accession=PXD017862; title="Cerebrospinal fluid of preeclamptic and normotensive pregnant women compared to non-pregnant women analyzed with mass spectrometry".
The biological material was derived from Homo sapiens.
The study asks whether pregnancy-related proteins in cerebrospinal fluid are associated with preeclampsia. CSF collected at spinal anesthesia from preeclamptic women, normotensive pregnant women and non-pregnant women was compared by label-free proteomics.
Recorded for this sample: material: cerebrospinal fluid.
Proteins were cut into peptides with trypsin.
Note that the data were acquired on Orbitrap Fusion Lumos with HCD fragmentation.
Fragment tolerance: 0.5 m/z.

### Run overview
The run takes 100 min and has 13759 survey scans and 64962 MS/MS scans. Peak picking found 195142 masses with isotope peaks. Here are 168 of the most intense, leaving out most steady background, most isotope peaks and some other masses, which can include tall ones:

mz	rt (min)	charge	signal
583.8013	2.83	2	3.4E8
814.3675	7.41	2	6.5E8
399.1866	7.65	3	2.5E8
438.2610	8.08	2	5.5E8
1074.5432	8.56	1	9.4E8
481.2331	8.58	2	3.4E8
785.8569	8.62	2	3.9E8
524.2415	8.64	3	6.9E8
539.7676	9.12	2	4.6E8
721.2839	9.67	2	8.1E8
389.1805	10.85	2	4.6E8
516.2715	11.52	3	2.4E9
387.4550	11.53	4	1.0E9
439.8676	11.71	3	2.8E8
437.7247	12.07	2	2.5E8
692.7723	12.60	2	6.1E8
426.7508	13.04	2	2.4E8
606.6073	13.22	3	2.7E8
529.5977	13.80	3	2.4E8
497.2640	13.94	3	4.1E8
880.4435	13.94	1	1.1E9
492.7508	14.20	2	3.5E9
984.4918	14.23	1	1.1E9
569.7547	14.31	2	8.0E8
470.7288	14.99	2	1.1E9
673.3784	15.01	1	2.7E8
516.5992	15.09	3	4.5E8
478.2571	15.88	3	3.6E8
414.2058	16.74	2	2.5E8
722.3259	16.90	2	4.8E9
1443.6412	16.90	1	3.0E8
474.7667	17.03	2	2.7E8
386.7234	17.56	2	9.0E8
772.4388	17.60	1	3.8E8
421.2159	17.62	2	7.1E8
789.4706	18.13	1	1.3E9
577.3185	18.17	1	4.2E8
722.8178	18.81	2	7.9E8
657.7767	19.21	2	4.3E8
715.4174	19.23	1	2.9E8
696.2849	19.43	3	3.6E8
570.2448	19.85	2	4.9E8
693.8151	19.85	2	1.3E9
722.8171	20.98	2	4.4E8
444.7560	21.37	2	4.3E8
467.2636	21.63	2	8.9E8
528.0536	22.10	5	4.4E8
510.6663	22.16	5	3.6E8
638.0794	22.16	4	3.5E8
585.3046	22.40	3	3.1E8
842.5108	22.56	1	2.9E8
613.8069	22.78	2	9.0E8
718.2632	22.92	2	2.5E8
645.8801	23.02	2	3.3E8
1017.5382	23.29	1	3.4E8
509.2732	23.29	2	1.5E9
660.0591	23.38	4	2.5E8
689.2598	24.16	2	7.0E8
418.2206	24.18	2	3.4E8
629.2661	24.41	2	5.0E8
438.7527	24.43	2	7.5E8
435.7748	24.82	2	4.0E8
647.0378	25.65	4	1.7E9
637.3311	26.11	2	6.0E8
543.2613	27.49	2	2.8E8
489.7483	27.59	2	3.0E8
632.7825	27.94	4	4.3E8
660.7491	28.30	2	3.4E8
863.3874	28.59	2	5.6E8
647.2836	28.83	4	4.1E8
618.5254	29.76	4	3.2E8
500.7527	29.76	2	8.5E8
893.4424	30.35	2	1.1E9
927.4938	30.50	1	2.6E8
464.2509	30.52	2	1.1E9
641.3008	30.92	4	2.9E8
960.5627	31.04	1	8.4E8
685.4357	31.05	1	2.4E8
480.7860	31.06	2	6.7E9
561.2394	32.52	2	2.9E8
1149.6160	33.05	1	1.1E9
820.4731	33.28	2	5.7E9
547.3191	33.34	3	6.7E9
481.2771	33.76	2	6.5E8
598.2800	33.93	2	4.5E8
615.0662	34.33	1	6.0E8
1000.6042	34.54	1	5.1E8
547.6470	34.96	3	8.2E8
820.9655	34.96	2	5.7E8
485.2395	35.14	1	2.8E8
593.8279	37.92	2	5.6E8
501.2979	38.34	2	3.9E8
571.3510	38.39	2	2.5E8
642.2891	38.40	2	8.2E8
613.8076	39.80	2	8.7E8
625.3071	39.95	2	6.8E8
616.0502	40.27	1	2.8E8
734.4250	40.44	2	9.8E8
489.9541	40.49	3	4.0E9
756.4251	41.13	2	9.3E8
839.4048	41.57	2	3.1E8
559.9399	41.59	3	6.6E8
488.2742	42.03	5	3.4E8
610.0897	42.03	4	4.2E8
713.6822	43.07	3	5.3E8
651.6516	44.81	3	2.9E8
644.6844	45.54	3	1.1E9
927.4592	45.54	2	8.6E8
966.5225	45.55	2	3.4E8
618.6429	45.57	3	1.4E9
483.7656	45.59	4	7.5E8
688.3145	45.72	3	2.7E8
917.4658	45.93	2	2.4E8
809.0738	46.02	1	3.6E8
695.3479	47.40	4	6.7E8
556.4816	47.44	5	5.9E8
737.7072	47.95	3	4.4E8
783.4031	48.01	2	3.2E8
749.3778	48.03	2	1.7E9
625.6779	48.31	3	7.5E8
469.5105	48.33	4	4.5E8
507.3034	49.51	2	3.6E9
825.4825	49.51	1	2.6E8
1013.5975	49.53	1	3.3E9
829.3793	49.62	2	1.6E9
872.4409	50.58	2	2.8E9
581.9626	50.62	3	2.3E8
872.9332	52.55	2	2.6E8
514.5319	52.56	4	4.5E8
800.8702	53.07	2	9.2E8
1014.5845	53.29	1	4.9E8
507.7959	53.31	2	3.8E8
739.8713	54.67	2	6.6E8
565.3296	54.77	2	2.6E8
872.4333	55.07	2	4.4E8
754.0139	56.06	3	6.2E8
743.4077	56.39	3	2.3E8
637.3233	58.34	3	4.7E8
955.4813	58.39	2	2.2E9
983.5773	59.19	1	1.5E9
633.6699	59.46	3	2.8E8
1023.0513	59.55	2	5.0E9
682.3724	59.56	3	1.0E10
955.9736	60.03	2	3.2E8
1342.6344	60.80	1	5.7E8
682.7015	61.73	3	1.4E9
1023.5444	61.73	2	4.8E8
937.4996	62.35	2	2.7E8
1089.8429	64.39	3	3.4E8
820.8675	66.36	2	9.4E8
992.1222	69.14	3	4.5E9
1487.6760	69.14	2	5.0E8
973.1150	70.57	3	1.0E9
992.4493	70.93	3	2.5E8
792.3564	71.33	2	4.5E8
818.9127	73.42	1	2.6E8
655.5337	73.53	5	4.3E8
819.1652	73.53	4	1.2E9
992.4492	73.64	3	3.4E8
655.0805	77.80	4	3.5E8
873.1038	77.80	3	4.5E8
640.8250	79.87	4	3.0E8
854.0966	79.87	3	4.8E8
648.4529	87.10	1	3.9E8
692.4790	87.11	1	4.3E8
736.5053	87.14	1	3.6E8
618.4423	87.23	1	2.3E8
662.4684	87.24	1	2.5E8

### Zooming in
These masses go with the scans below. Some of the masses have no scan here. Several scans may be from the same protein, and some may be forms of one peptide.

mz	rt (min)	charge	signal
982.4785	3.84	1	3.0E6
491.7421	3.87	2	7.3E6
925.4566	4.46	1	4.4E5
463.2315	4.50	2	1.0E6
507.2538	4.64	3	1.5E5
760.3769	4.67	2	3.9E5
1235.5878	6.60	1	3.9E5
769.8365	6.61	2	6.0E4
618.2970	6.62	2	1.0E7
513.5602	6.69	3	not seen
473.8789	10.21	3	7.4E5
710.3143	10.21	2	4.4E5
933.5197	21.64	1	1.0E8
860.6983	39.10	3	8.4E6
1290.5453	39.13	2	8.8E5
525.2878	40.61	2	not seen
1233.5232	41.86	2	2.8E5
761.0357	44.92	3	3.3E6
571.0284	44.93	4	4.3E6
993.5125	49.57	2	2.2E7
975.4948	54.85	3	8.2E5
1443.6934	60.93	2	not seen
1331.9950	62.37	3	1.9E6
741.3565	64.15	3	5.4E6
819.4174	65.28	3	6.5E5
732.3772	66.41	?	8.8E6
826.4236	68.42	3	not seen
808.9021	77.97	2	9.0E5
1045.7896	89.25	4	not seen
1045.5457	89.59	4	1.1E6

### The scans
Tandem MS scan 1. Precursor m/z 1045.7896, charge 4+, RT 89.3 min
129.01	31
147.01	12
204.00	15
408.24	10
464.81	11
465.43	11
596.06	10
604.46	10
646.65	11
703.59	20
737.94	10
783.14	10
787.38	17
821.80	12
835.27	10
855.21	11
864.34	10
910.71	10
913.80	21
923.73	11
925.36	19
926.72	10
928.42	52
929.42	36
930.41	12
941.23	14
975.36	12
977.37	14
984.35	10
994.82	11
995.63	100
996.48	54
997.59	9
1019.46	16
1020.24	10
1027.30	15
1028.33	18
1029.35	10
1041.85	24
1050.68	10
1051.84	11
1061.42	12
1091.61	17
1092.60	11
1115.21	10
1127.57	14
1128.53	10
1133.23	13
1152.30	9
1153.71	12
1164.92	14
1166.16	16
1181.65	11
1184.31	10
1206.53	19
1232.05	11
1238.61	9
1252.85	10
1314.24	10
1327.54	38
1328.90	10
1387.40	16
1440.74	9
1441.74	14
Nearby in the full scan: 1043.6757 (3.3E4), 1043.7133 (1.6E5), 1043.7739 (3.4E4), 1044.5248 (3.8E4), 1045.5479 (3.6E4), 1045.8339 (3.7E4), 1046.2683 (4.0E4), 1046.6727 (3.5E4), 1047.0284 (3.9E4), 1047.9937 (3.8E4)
Peptide candidates:
* AAPSVTLFPPSSEELQAN[+0.9840]KATLVC[+57.0215]LISDFYPGAVTVAWK at M+1 0.65
* AAPSVTLFPPSSEELQ[+0.9840]ANKATLVC[+57.0215]LISDFYPGAVTVAWK at M+1 0.20
Protein: Immunoglobulin lambda constant 2 (IGLC2, P0DOY2) (or a close relative)
Interpreted peaks for the leading candidate: 147.01 = y1; 604.46 = y5; 703.59 = y6; 928.42 = y9; 464.81 = y9 2+; 1091.61 = y10; 1238.61 = y11; 1440.74 = y13; 1327.54 = y24 2+; 787.38 = b8; 129.01 = y1-H2O; 408.24 = b5-H2O; 1127.57 = b22 2+ or a12; 929.42 = y9 13C; 1092.60 = y10 13C

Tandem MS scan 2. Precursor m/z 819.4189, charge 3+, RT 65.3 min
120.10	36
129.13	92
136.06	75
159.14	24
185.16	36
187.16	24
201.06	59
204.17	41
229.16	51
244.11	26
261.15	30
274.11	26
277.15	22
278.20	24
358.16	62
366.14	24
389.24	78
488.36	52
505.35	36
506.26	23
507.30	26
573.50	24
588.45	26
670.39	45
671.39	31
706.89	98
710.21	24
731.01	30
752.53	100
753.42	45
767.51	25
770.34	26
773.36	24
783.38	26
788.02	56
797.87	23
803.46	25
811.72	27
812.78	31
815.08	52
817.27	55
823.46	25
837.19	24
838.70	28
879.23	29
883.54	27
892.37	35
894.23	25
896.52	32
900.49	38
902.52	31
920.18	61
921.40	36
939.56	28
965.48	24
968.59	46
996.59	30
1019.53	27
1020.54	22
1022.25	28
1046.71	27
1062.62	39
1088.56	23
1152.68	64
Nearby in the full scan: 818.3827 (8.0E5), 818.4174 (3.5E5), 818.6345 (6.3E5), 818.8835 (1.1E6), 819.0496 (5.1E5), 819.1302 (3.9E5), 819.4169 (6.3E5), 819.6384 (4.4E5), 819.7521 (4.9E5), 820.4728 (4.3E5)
Peptide candidates:
* DIEFIYTAPSSAVCGVSLDVGGKK 0.99
Protein: Metalloproteinase inhibitor 2 (TIMP2, P16035)
Interpreted peaks: 389.24 = y4; 488.36 = y5; 803.46 = y8; 902.52 = y9; 1062.62 = y11; 752.53 = y16 2+; 788.02 = y17 2+; 838.70 = y18 2+; 920.18 = y19 2+; 229.16 = b2; 358.16 = b3; 505.35 = b4; 129.13 = y1-H2O; 120.10 = F immonium; 136.06 = Y immonium

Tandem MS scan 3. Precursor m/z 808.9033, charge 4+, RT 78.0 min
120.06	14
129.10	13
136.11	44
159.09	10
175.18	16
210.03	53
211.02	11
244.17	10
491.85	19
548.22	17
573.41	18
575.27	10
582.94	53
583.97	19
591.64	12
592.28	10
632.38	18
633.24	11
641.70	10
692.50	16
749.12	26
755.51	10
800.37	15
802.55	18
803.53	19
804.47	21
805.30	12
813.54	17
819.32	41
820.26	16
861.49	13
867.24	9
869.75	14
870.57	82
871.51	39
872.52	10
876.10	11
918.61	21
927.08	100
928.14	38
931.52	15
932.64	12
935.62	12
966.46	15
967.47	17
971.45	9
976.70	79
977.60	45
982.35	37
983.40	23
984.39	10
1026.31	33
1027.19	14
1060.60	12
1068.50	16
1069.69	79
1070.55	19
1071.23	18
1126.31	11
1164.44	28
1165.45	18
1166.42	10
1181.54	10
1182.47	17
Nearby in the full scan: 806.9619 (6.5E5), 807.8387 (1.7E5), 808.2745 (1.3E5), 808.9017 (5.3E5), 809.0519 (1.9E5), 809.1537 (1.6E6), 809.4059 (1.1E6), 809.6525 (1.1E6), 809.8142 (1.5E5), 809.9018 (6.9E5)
Peptide candidates: unknown

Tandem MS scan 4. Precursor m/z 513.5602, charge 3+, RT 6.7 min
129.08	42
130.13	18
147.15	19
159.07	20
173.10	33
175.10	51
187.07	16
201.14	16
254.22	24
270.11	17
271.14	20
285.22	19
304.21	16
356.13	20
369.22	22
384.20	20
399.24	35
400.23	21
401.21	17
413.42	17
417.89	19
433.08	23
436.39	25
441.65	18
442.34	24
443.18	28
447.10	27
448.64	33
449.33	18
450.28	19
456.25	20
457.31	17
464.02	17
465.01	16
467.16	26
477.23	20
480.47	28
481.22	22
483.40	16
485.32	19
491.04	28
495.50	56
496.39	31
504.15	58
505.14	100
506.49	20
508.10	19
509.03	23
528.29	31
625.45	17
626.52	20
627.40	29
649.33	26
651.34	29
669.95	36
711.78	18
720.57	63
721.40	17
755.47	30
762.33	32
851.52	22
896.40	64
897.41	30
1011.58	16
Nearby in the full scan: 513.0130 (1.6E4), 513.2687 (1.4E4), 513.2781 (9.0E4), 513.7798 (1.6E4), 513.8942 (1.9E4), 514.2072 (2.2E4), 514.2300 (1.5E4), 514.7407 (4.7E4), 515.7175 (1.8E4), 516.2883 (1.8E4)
Peptide candidates:
* VTSCHDPGDVEHSR 0.99
Protein: Seizure protein 6 homolog (SEZ6, Q53EL9)
Interpreted peaks: 175.10 = y1; 399.24 = y3; 627.40 = y5; 896.40 = y8; 448.64 = y8 2+; 626.52 = y11 2+; 669.95 = y12 2+; 720.57 = y13 2+; 201.14 = b2; 173.10 = a2; 506.49 = y9 2+ or b10 2+; 528.29 = y4 or b5; 1011.58 = y9 or b10; 897.41 = y8 13C

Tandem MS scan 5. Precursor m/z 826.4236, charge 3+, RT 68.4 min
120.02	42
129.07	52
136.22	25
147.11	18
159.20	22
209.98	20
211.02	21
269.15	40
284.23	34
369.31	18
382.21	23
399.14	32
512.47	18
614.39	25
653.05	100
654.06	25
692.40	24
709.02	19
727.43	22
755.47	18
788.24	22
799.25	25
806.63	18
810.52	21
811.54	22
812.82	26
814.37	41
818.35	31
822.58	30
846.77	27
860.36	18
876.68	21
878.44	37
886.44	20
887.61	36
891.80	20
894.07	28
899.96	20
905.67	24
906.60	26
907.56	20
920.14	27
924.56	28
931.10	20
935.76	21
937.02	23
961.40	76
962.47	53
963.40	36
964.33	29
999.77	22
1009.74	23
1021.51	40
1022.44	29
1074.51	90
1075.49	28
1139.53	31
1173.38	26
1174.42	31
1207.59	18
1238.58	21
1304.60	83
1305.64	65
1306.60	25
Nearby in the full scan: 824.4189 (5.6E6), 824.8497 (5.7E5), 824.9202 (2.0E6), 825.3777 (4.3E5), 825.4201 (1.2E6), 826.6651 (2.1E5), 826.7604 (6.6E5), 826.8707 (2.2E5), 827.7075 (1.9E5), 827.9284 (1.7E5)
Peptide candidates:
* MHITLCDFIVPWDTLSTTQKK 0.99
Protein: Metalloproteinase inhibitor 2 (TIMP2, P16035)
Interpreted peaks: 147.11 = y1; 692.40 = y6; 906.60 = y8; 1021.51 = y9; 1207.59 = y10; 1304.60 = y11; 653.05 = y11 2+; 269.15 = b2; 382.21 = b3; 814.37 = b7; 961.40 = b8; 1074.51 = b9; 937.02 = b16 2+; 129.07 = y1-H2O; 120.02 = F immonium; 159.20 = W immonium; 962.47 = b8 13C; 1022.44 = y9 13C; 1075.49 = b9 13C; 1305.64 = y11 13C

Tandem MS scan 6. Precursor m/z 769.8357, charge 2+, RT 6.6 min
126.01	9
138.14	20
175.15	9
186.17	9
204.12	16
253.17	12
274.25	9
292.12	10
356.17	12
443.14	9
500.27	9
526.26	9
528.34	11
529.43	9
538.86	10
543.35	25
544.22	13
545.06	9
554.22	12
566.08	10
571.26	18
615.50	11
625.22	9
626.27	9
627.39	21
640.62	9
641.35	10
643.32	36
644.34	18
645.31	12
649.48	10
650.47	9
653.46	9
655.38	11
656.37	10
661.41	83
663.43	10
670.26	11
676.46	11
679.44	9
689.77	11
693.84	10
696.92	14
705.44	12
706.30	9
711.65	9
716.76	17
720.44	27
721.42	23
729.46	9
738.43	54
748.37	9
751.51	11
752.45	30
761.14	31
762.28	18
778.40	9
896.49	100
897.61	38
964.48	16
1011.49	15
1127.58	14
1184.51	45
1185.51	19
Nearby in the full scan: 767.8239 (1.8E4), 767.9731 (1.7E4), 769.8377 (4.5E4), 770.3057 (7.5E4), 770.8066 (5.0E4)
Same neutral mass as scan 4, in a different charge state and at about the same time. Recurring here: that scan's y1, y5, y8 and y13 2+.
Peptide candidates:
* VTSCHDPGDVEHSR 0.99
Protein: Seizure protein 6 homolog (SEZ6, Q53EL9)
Interpreted peaks: 175.15 = y1; 627.39 = y5; 896.49 = y8; 720.44 = y13 2+; 643.32 = b6; 625.22 = b6-H2O; 500.27 = a5; 528.34 = y4 or b5; 1011.49 = y9 or b10; 761.14 = prec-H2O 2+; 644.34 = b6 13C; 897.61 = y8 13C

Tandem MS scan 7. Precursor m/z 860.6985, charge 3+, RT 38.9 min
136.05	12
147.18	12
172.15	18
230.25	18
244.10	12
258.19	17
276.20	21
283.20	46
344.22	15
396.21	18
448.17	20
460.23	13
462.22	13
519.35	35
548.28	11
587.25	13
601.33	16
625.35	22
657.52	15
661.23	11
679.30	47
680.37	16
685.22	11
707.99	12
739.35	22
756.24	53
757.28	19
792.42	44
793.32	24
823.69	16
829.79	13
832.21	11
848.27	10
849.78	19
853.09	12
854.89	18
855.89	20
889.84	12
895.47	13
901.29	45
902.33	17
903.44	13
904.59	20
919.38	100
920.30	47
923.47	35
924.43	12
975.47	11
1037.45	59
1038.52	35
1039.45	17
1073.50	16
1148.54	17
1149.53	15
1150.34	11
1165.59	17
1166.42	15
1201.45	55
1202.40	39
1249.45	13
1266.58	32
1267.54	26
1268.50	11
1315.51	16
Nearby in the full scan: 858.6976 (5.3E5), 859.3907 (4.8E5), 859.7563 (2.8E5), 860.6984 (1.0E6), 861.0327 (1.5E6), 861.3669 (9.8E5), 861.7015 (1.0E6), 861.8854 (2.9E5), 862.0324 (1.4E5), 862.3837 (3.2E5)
Peptide candidates:
* EEC[+57.0215]EHAYPGQITQNMLC[+57.0215]AGDEK 0.99
Protein: Kallikrein-6 (KLK6, Q92876)
Interpreted peaks: 147.18 = y1; 276.20 = y2; 448.17 = y4; 519.35 = y5; 679.30 = y6; 792.42 = y7; 923.47 = y8; 462.22 = y8 2+; 1037.45 = y9; 1165.59 = y10; 1266.58 = y11; 548.28 = b4; 685.22 = b5; 756.24 = b6; 919.38 = b7; 460.23 = b7 2+; 1073.50 = b9; 1201.45 = b10; 601.33 = b10 2+; 258.19 = y2-H2O; 1148.54 = y10-NH3; 901.29 = b7-H2O; 854.89 = prec-H2O 3+; 136.05 = Y immonium; 680.37 = y6 13C; 757.28 = b6 13C; 793.32 = y7 13C; 902.33 = b7-H2O 13C; 920.30 = b7 13C; 924.43 = y8 13C; 1038.52 = y9 13C; 1149.53 = y10-NH3 13C; 1166.42 = y10 13C; 1202.40 = b10 13C; 1267.54 = y11 13C

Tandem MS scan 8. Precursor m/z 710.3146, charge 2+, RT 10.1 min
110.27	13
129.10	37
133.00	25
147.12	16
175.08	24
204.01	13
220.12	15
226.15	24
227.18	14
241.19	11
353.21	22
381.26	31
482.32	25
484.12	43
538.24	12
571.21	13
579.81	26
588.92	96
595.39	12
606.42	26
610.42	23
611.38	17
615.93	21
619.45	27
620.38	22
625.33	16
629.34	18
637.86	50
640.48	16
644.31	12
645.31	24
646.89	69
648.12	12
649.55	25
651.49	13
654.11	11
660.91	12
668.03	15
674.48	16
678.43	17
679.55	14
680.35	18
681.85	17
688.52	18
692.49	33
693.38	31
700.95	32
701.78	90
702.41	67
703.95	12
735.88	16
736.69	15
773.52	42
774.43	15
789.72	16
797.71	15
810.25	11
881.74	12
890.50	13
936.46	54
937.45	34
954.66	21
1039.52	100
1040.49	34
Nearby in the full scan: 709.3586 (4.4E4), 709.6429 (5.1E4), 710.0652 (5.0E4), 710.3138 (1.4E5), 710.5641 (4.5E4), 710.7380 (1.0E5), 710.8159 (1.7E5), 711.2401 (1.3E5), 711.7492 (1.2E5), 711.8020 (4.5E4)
Peptide candidates:
* GGEHCYYQGHIR 0.99
Protein: Disintegrin and metalloproteinase domain-containing protein 22 (ADAM22, Q9P0K1)
Interpreted peaks: 175.08 = y1; 482.32 = y4; 610.42 = y5; 773.52 = y6; 936.46 = y7; 1039.52 = y8; 588.92 = y9 2+; 681.85 = y11 2+; 381.26 = b4; 484.12 = b5; 810.25 = b7; 226.15 = b3-H2O; 629.34 = b6-H2O; 353.21 = a4; 700.95 = prec-H2O 2+; 110.27 = H immonium; 774.43 = y6 13C; 937.45 = y7 13C; 1040.49 = y8 13C

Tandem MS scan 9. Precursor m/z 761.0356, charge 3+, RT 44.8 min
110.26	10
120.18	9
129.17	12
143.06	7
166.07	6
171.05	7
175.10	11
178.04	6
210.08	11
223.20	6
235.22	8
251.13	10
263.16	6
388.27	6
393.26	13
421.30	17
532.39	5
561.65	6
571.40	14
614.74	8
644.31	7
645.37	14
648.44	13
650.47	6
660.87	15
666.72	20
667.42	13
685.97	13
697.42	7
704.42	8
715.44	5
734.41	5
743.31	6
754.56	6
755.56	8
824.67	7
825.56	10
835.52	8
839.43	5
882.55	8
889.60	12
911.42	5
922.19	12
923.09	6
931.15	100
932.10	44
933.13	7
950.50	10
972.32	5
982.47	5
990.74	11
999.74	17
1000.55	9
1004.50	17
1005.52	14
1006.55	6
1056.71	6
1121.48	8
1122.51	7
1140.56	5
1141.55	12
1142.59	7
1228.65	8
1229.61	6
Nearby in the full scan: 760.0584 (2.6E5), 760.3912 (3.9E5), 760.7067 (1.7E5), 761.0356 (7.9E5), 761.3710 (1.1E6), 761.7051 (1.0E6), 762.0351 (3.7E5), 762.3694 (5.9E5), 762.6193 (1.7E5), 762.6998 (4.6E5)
Peptide candidates:
* AVIHPDYDAASHDQ[+0.9840]DIMLLR 0.95
Protein: Kallikrein-6 (KLK6, Q92876)
Interpreted peaks: 175.10 = y1; 532.39 = y4; 645.37 = y5; 889.60 = y7; 1004.50 = y8; 1141.55 = y9; 1228.65 = y10; 614.74 = y10 2+; 650.47 = y11 2+; 685.97 = y12 2+; 882.55 = y15 2+; 931.15 = y16 2+; 999.74 = y17 2+; 666.72 = y17 3+; 704.42 = y18 3+; 171.05 = b2; 421.30 = b4; 911.42 = b8; 982.47 = b9; 1140.56 = b11; 734.41 = y13-H2O 2+; 143.06 = a2; 393.26 = a4; 1142.59 = y9 13C; 1229.61 = y10 13C

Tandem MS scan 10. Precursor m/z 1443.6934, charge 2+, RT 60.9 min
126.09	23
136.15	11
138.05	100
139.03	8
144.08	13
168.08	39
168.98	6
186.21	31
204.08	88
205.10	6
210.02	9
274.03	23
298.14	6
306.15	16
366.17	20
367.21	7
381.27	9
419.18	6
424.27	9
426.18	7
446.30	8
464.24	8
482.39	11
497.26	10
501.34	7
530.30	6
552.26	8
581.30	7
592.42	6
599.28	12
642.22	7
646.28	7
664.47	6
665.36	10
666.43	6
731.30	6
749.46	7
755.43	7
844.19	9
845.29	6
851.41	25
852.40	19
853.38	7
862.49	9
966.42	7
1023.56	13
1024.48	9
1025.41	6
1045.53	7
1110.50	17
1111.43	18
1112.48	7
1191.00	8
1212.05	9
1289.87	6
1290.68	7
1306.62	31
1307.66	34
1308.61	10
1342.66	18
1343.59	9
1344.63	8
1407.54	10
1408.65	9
Peptide candidates:
* AYAASPTSITVTWETPVSGN[+0.9840]GEIQNYK at M+1 0.90
Protein: Neogenin (NEO1, Q92859)
Interpreted peaks: 424.27 = y3; 552.26 = y4; 665.36 = y5; 851.41 = y7; 966.42 = y8; 1023.56 = y9; 1110.50 = y10; 1306.62 = y12; 1212.05 = y22 2+; 1290.68 = y24 2+; 306.15 = b3; 464.24 = b5; 749.46 = b8; 862.49 = b9; 446.30 = b5-H2O; 731.30 = b8-H2O; 1045.53 = b11-NH3; 1407.54 = y13 or y26 2+; 136.15 = Y immonium; 1024.48 = y9 13C

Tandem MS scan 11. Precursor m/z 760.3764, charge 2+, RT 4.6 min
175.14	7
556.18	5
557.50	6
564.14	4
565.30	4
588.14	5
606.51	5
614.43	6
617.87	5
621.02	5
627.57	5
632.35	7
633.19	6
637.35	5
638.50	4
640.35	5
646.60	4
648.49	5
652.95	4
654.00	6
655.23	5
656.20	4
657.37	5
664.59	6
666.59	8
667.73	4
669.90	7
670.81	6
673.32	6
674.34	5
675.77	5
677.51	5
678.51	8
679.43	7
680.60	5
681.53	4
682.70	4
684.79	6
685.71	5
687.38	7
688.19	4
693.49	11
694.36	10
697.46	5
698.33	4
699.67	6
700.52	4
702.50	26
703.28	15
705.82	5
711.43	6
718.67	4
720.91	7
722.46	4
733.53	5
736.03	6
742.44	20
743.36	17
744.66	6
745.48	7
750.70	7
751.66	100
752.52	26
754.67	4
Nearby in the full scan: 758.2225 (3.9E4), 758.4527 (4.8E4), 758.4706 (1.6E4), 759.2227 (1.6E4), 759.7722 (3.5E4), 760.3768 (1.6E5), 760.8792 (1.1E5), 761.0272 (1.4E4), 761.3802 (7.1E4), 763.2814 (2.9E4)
Peptide candidates:
* QRESSQEQSSVVR 0.90
Protein: Kallikrein-6 (KLK6, Q92876)
Interpreted peaks: 175.14 = y1; 657.37 = y6-H2O; 751.66 = prec-H2O 2+

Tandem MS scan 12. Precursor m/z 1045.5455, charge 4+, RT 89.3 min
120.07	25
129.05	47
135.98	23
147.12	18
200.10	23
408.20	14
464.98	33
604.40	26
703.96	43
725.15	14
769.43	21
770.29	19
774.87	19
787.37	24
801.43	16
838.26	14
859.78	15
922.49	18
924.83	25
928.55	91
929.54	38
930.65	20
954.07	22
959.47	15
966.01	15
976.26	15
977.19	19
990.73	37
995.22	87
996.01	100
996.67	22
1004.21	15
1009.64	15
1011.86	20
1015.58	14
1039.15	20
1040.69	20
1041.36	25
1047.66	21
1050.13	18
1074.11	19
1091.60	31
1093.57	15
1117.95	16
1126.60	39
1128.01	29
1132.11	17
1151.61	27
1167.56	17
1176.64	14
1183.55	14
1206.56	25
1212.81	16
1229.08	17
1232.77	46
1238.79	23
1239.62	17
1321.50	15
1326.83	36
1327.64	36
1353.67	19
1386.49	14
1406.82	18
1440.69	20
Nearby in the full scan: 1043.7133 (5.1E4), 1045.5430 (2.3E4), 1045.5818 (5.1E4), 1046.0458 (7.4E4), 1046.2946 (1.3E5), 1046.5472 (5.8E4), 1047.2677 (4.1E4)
Peptide candidates:
* AAPSVTLFPPSSEELQANKATLVC[+57.0215]LISDFYPGAVTVAWK at M+1 0.90
Protein: Immunoglobulin lambda constant 2 (IGLC2, P0DOY2) (or a close relative)
Interpreted peaks: 147.12 = y1; 604.40 = y5; 928.55 = y9; 464.98 = y9 2+; 1091.60 = y10; 1238.79 = y11; 1353.67 = y12; 1440.69 = y13; 1326.83 = y24 2+; 787.37 = b8; 1176.64 = b23 2+; 129.05 = y1-H2O; 408.20 = b5-H2O; 769.43 = b8-H2O; 120.07 = F immonium; 135.98 = Y immonium; 929.54 = y9 13C; 1239.62 = y11 13C

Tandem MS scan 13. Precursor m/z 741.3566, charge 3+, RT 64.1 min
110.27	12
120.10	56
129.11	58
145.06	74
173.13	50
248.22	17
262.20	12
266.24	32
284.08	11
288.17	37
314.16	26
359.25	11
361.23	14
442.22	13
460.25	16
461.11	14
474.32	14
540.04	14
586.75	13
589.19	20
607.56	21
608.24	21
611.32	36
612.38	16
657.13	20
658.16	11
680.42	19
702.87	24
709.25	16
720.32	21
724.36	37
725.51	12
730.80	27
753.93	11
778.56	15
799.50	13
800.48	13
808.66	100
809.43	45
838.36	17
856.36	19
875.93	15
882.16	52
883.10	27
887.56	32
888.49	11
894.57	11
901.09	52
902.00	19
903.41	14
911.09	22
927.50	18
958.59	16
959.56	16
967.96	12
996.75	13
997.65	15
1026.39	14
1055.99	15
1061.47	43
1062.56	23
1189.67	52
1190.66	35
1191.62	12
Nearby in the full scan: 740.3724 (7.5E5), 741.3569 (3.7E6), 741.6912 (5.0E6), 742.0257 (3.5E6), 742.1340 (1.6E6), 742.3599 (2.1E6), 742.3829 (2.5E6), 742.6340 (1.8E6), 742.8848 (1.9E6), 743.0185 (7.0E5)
Peptide candidates:
* TADGDFPDTIQCAYIHLVSR 0.99
Protein: Kallikrein-6 (KLK6, Q92876)
Interpreted peaks: 262.20 = y2; 361.23 = y3; 474.32 = y4; 611.32 = y5; 724.36 = y6; 887.56 = y7; 958.59 = y8; 1189.67 = y10; 702.87 = y12 2+; 808.66 = y14 2+; 882.16 = y15 2+; 967.96 = y17 2+; 173.13 = b2; 288.17 = b3; 460.25 = b5; 799.50 = y14-H2O 2+; 442.22 = b5-H2O; 589.19 = b6-H2O; 145.06 = a2; 1061.47 = y9 or y19 2+; 120.10 = F immonium; 612.38 = y5 13C; 725.51 = y6 13C; 888.49 = y7 13C; 1190.66 = y10 13C

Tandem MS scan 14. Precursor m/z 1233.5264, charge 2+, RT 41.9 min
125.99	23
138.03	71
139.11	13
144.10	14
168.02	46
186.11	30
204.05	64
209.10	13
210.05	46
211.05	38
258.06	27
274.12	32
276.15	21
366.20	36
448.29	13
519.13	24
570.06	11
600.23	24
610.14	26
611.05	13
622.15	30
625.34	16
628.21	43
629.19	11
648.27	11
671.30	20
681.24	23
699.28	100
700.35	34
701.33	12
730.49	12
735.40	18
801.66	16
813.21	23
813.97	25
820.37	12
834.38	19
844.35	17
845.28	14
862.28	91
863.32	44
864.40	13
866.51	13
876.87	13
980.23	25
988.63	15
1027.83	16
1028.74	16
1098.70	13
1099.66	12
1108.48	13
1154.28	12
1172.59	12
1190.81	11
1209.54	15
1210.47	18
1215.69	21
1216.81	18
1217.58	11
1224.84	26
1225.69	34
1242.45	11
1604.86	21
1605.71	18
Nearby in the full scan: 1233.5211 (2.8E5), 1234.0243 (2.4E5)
Relative to scan 7, the neutral mass is about 114.04 Da lighter. The peaks in common include scan 7's y2, y4 and y5.
Peptide candidates:
* EECEHAYPGQITQNMLCAGDEK 0.99
Protein: Kallikrein-6 (KLK6, Q92876)
Interpreted peaks: 276.15 = y2; 448.29 = y4; 519.13 = y5; 622.15 = y6; 735.40 = y7; 980.23 = y9; 1108.48 = y10; 1209.54 = y11; 1604.86 = y15; 988.63 = y18 2+; 628.21 = b5; 699.28 = b6; 862.28 = b7; 258.06 = y2-H2O; 610.14 = b5-H2O; 681.24 = b6-H2O; 844.35 = b7-H2O; 600.23 = a5; 834.38 = a7; 866.51 = y8 or b15 2+; 611.05 = b5-H2O 13C; 629.19 = b5 13C; 700.35 = b6 13C; 863.32 = b7 13C; 1605.71 = y15 13C

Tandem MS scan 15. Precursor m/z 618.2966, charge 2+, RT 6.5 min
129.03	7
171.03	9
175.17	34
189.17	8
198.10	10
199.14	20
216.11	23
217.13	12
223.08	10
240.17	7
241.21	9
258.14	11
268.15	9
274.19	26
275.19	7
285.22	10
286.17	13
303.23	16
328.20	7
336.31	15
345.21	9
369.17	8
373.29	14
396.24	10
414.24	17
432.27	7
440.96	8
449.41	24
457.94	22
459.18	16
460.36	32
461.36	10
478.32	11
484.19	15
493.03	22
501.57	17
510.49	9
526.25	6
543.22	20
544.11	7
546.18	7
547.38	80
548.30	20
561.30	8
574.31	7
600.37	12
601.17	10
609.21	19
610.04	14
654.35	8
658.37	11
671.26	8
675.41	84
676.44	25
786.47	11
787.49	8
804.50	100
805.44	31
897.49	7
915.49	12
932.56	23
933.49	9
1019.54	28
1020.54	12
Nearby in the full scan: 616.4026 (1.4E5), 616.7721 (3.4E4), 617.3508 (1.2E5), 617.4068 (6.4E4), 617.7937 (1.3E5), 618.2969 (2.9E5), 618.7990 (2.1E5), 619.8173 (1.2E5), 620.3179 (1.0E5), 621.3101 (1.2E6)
Peptide candidates:
* ESSQEQSSVVR 0.99
Protein: Kallikrein-6 (KLK6, Q92876)
Interpreted peaks: 175.17 = y1; 274.19 = y2; 373.29 = y3; 460.36 = y4; 547.38 = y5; 675.41 = y6; 804.50 = y7; 932.56 = y8; 1019.54 = y9; 510.49 = y9 2+; 217.13 = b2; 432.27 = b4; 561.30 = b5; 658.37 = y6-NH3; 786.47 = y7-H2O; 915.49 = y8-NH3; 199.14 = b2-H2O; 286.17 = b3-H2O; 414.24 = b4-H2O; 543.22 = b5-H2O; 671.26 = b6-H2O; 189.17 = a2; 609.21 = prec-H2O 2+; 461.36 = y4 13C; 544.11 = b5-H2O 13C; 548.30 = y5 13C; 676.44 = y6 13C; 805.44 = y7 13C; 933.49 = y8 13C; 1020.54 = y9 13C

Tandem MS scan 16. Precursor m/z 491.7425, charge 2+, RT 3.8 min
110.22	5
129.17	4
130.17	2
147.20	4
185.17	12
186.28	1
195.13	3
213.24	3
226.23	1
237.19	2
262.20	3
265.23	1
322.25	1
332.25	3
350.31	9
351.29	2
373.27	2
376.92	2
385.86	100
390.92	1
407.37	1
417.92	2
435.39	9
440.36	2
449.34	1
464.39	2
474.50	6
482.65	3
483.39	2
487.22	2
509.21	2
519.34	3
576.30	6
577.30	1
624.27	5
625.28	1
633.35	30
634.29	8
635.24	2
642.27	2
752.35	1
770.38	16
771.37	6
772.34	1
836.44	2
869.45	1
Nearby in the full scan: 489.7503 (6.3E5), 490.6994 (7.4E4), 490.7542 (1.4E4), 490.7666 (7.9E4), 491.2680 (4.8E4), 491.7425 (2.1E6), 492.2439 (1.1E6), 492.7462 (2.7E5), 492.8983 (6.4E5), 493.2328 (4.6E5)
Peptide candidates:
* LVHGGPC[+57.0215]DK 0.99
Protein: Kallikrein-6 (KLK6, Q92876)
Interpreted peaks: 147.20 = y1; 262.20 = y2; 519.34 = y4; 576.30 = y5; 633.35 = y6; 770.38 = y7; 385.86 = y7 2+; 435.39 = y8 2+; 213.24 = b2; 350.31 = b3; 464.39 = b5; 836.44 = b8; 129.17 = y1-H2O; 376.92 = y7-H2O 2+; 195.13 = b2-H2O; 332.25 = b3-H2O; 185.17 = a2; 110.22 = H immonium; 351.29 = b3 13C; 577.30 = y5 13C; 634.29 = y6 13C; 771.37 = y7 13C

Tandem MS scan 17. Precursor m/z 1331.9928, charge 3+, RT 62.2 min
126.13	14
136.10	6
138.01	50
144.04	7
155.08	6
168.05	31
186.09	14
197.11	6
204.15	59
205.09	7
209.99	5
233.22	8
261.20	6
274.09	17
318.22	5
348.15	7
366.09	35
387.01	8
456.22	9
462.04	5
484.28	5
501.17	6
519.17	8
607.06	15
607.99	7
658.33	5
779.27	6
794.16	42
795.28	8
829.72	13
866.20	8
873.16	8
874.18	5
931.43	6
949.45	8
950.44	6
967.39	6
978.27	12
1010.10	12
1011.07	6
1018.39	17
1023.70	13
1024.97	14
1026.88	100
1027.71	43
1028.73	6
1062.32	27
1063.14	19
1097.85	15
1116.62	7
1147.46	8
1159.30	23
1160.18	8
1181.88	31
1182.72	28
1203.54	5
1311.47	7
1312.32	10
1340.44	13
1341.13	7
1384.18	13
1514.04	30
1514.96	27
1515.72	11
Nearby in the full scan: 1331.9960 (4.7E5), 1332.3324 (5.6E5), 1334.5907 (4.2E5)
Peptide candidates:
* GPYSNPYSTPYSGPYPAAAPPLSAPNYPTISRPLIC[+57.0215]R at M+1 0.75
* GPYSNPYSTPYSGPYPAAAPPLSAPN[+0.9840]YPTISRPLIC[+57.0215]R 0.15
Protein: Fibulin-5 (FBLN5, Q9UBX5)
Interpreted peaks for the leading candidate: 168.05 = y2 2+; 658.33 = y5; 607.06 = y10 2+; 794.16 = y13 2+; 829.72 = y14 2+; 873.16 = y15 2+; 978.27 = y17 2+; 1026.88 = y18 2+; 1062.32 = y19 2+; 1097.85 = y20 2+; 1181.88 = y22 2+; 1340.44 = y25 2+; 1384.18 = y26 2+; 1514.04 = y28 2+; 155.08 = b2; 318.22 = b3; 519.17 = b5; 779.27 = b7; 866.20 = b8; 967.39 = b9; 501.17 = b5-H2O; 949.45 = b9-H2O; 1159.30 = y32 3+ or b23-H2O 2+; 136.10 = Y immonium

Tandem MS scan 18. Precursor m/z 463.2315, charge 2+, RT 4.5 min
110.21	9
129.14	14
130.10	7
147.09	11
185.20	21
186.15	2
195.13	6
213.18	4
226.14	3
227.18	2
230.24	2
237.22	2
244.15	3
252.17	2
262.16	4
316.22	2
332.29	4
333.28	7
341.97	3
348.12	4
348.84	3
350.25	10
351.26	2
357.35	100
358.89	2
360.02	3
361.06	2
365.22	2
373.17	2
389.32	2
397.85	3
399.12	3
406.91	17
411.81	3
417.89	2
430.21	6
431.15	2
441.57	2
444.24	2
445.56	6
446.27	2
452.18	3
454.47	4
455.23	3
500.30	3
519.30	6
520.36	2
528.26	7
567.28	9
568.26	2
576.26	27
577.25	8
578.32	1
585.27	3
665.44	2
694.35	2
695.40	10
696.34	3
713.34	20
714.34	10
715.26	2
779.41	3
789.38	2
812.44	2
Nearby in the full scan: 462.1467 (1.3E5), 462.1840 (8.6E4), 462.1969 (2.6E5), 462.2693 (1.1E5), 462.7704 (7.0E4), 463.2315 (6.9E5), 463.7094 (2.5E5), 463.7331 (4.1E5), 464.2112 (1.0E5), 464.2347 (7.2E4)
Against scan 16, this peptide measures about 57.02 Da lighter. Recurring here: scan 16's b2, b3, y1 and y2. Moved by the same mass, divided by the ion's charge: scan 16's b8 to 779.41, y5 to 519.30, y6 to 576.26, y7 to 713.34, y7 2+ to 357.35.
Peptide candidates:
* LVHGGPCDK 0.99
Protein: Kallikrein-6 (KLK6, Q92876)
Interpreted peaks: 147.09 = y1; 262.16 = y2; 365.22 = y3; 519.30 = y5; 576.26 = y6; 713.34 = y7; 357.35 = y7 2+; 406.91 = y8 2+; 213.18 = b2; 350.25 = b3; 779.41 = b8; 129.14 = y1-H2O; 244.15 = y2-H2O; 695.40 = y7-H2O; 195.13 = b2-H2O; 332.29 = b3-H2O; 446.27 = b5-H2O; 185.20 = a2; 110.21 = H immonium; 351.26 = b3 13C; 520.36 = y5 13C; 577.25 = y6 13C; 714.34 = y7 13C

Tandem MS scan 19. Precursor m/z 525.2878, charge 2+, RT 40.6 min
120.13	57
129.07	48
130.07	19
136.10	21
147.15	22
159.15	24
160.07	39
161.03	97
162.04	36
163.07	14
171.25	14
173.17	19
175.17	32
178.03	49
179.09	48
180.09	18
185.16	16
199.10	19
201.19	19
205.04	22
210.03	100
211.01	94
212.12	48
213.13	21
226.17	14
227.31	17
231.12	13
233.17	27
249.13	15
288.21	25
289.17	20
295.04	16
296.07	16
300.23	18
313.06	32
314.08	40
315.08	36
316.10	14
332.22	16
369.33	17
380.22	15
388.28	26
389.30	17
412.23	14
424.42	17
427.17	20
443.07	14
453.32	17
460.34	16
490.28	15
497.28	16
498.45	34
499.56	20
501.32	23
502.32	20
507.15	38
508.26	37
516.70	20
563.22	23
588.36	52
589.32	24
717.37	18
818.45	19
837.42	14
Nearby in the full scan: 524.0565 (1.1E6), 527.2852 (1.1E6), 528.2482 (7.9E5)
Peptide candidates: no peptide assigned

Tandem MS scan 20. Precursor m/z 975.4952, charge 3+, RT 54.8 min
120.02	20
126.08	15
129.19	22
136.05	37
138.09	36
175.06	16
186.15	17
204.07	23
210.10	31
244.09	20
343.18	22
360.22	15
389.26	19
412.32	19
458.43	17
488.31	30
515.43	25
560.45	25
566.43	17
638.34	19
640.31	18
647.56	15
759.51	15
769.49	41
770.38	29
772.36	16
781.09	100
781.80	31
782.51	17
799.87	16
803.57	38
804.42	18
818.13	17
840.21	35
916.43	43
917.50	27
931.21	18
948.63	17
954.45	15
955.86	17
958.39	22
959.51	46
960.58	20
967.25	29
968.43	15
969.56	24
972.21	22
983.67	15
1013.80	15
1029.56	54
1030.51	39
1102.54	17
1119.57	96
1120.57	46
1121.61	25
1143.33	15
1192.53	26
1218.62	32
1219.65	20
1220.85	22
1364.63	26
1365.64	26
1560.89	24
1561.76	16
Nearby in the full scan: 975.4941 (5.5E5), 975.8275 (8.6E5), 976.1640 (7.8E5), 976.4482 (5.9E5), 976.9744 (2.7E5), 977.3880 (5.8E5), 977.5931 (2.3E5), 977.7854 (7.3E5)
Compared with scan 2, the neutral mass is about 468.23 Da heavier. Recurring here: scan 2's y4, y5 and y8.
Peptide candidates:
* GPEKDIEFIYTAPSSAVC[+57.0215]GVSLDVGGKK 0.99
Protein: Metalloproteinase inhibitor 2 (TIMP2, P16035)
Interpreted peaks: 138.09 = y2 2+; 389.26 = y4; 488.31 = y5; 803.57 = y8; 959.51 = y10; 1119.57 = y11; 560.45 = y11 2+; 1218.62 = y12; 1560.89 = y16; 781.09 = y16 2+; 948.63 = y19 2+; 1143.33 = y22 2+; 412.32 = b4; 640.31 = b6; 769.49 = b7; 916.43 = b8; 1029.56 = b9; 515.43 = b9 2+; 1192.53 = b10; 647.56 = b11 2+; 1364.63 = b12; 983.67 = b18 2+; 1102.54 = y11-NH3; 969.56 = prec-H2O 3+; 120.02 = F immonium; 136.05 = Y immonium; 804.42 = y8 13C; 917.50 = b8 13C; 960.58 = y10 13C; 1030.51 = b9 13C; 1120.57 = y11 13C; 1219.65 = y12 13C; 1365.64 = b12 13C; 1561.76 = y16 13C

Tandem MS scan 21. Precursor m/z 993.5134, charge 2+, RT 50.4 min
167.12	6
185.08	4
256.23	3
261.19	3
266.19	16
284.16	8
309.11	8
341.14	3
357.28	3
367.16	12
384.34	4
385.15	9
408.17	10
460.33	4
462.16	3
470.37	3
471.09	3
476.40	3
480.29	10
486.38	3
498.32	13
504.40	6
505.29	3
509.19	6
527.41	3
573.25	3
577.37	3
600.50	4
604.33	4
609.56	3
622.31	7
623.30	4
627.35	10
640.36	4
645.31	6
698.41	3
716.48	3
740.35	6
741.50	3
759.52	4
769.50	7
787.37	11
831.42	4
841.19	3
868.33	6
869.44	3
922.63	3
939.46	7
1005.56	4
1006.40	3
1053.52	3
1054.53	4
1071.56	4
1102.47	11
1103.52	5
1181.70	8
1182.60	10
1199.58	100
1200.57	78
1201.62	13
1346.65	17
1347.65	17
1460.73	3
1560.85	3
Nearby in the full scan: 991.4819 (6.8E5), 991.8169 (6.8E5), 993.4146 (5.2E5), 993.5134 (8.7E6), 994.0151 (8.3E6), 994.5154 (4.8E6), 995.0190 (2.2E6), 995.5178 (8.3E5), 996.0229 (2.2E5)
Peptide candidates:
* AAPSVTLFPPSSEELQANK 0.99
Protein: Immunoglobulin lambda constant 2 (IGLC2, P0DOY2) (or a close relative)
Interpreted peaks: 261.19 = y2; 460.33 = y4; 573.25 = y5; 831.42 = y7; 1005.56 = y9; 1102.47 = y10; 1199.58 = y11; 600.50 = y11 2+; 1346.65 = y12; 1560.85 = y14; 922.63 = y17 2+; 527.41 = b6; 640.36 = b7; 787.37 = b8; 1182.60 = y11-NH3; 309.11 = b4-H2O; 408.17 = b5-H2O; 509.19 = b6-H2O; 622.31 = b7-H2O; 769.50 = b8-H2O; 759.52 = a8; 623.30 = b7-H2O 13C; 1103.52 = y10 13C; 1200.57 = y11 13C; 1347.65 = y12 13C

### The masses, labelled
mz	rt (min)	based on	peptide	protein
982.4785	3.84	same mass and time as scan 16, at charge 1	LVHGGPC[+57.0215]DK	KLK6
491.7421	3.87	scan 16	LVHGGPC[+57.0215]DK	KLK6
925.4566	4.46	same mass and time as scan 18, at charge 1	LVHGGPCDK	KLK6
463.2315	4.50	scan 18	LVHGGPCDK	KLK6
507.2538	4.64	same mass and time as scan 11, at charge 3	QRESSQEQSSVVR	KLK6
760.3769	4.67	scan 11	QRESSQEQSSVVR	KLK6
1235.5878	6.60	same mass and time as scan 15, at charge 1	ESSQEQSSVVR	KLK6
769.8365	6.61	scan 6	VTSCHDPGDVEHSR	SEZ6
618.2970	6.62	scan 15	ESSQEQSSVVR	KLK6
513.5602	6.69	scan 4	VTSCHDPGDVEHSR	SEZ6
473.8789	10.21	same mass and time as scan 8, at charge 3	GGEHCYYQGHIR	ADAM22
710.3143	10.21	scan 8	GGEHCYYQGHIR	ADAM22
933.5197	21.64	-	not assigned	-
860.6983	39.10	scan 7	EEC[+57.0215]EHAYPGQITQNMLC[+57.0215]AGDEK	KLK6
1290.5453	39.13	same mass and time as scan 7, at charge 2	EEC[+57.0215]EHAYPGQITQNMLC[+57.0215]AGDEK	KLK6
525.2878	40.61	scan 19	not assigned	-
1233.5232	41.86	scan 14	EECEHAYPGQITQNMLCAGDEK	KLK6
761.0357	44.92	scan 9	AVIHPDYDAASHDQ[+0.9840]DIMLLR	KLK6
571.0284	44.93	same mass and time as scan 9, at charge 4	AVIHPDYDAASHDQ[+0.9840]DIMLLR	KLK6
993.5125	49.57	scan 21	AAPSVTLFPPSSEELQANK	IGLC2 (or a close relative)
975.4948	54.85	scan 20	GPEKDIEFIYTAPSSAVC[+57.0215]GVSLDVGGKK	TIMP2
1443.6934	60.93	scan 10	AYAASPTSITVTWETPVSGN[+0.9840]GEIQNYK at M+1	NEO1
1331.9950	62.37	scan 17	GPYSNPYSTPYSGPYPAAAPPLSAPNYPTISRPLIC[+57.0215]R at M+1 (modification uncertain)	FBLN5
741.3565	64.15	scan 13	TADGDFPDTIQCAYIHLVSR	KLK6
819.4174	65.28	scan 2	DIEFIYTAPSSAVCGVSLDVGGKK	TIMP2
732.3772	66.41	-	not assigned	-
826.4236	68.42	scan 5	MHITLCDFIVPWDTLSTTQKK	TIMP2
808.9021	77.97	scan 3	not assigned	-
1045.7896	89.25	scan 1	AAPSVTLFPPSSEELQAN[+0.9840]KATLVC[+57.0215]LISDFYPGAVTVAWK at M+1 (uncertain)	IGLC2 (or a close relative)
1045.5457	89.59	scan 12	AAPSVTLFPPSSEELQANKATLVC[+57.0215]LISDFYPGAVTVAWK at M+1	IGLC2 (or a close relative)

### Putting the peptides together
- Scans 1, 12 and 21: 2 peptides of Immunoglobulin lambda constant 2 (IGLC2, P0DOY2). These scans cover residues 5-43 of its 106 residues. Each could also come from a close relative.
- Scans 2, 5 and 20: 3 peptides of Metalloproteinase inhibitor 2 (TIMP2, P16035). These scans cover residues 81-108 and 122-142 of its 220 residues.
- Scans 7, 9, 11, 13, 14, 15, 16 and 18: 6 peptides of Kallikrein-6 (KLK6, Q92876). These scans cover residues 22-30, 79-111 and 146-187 of its 244 residues.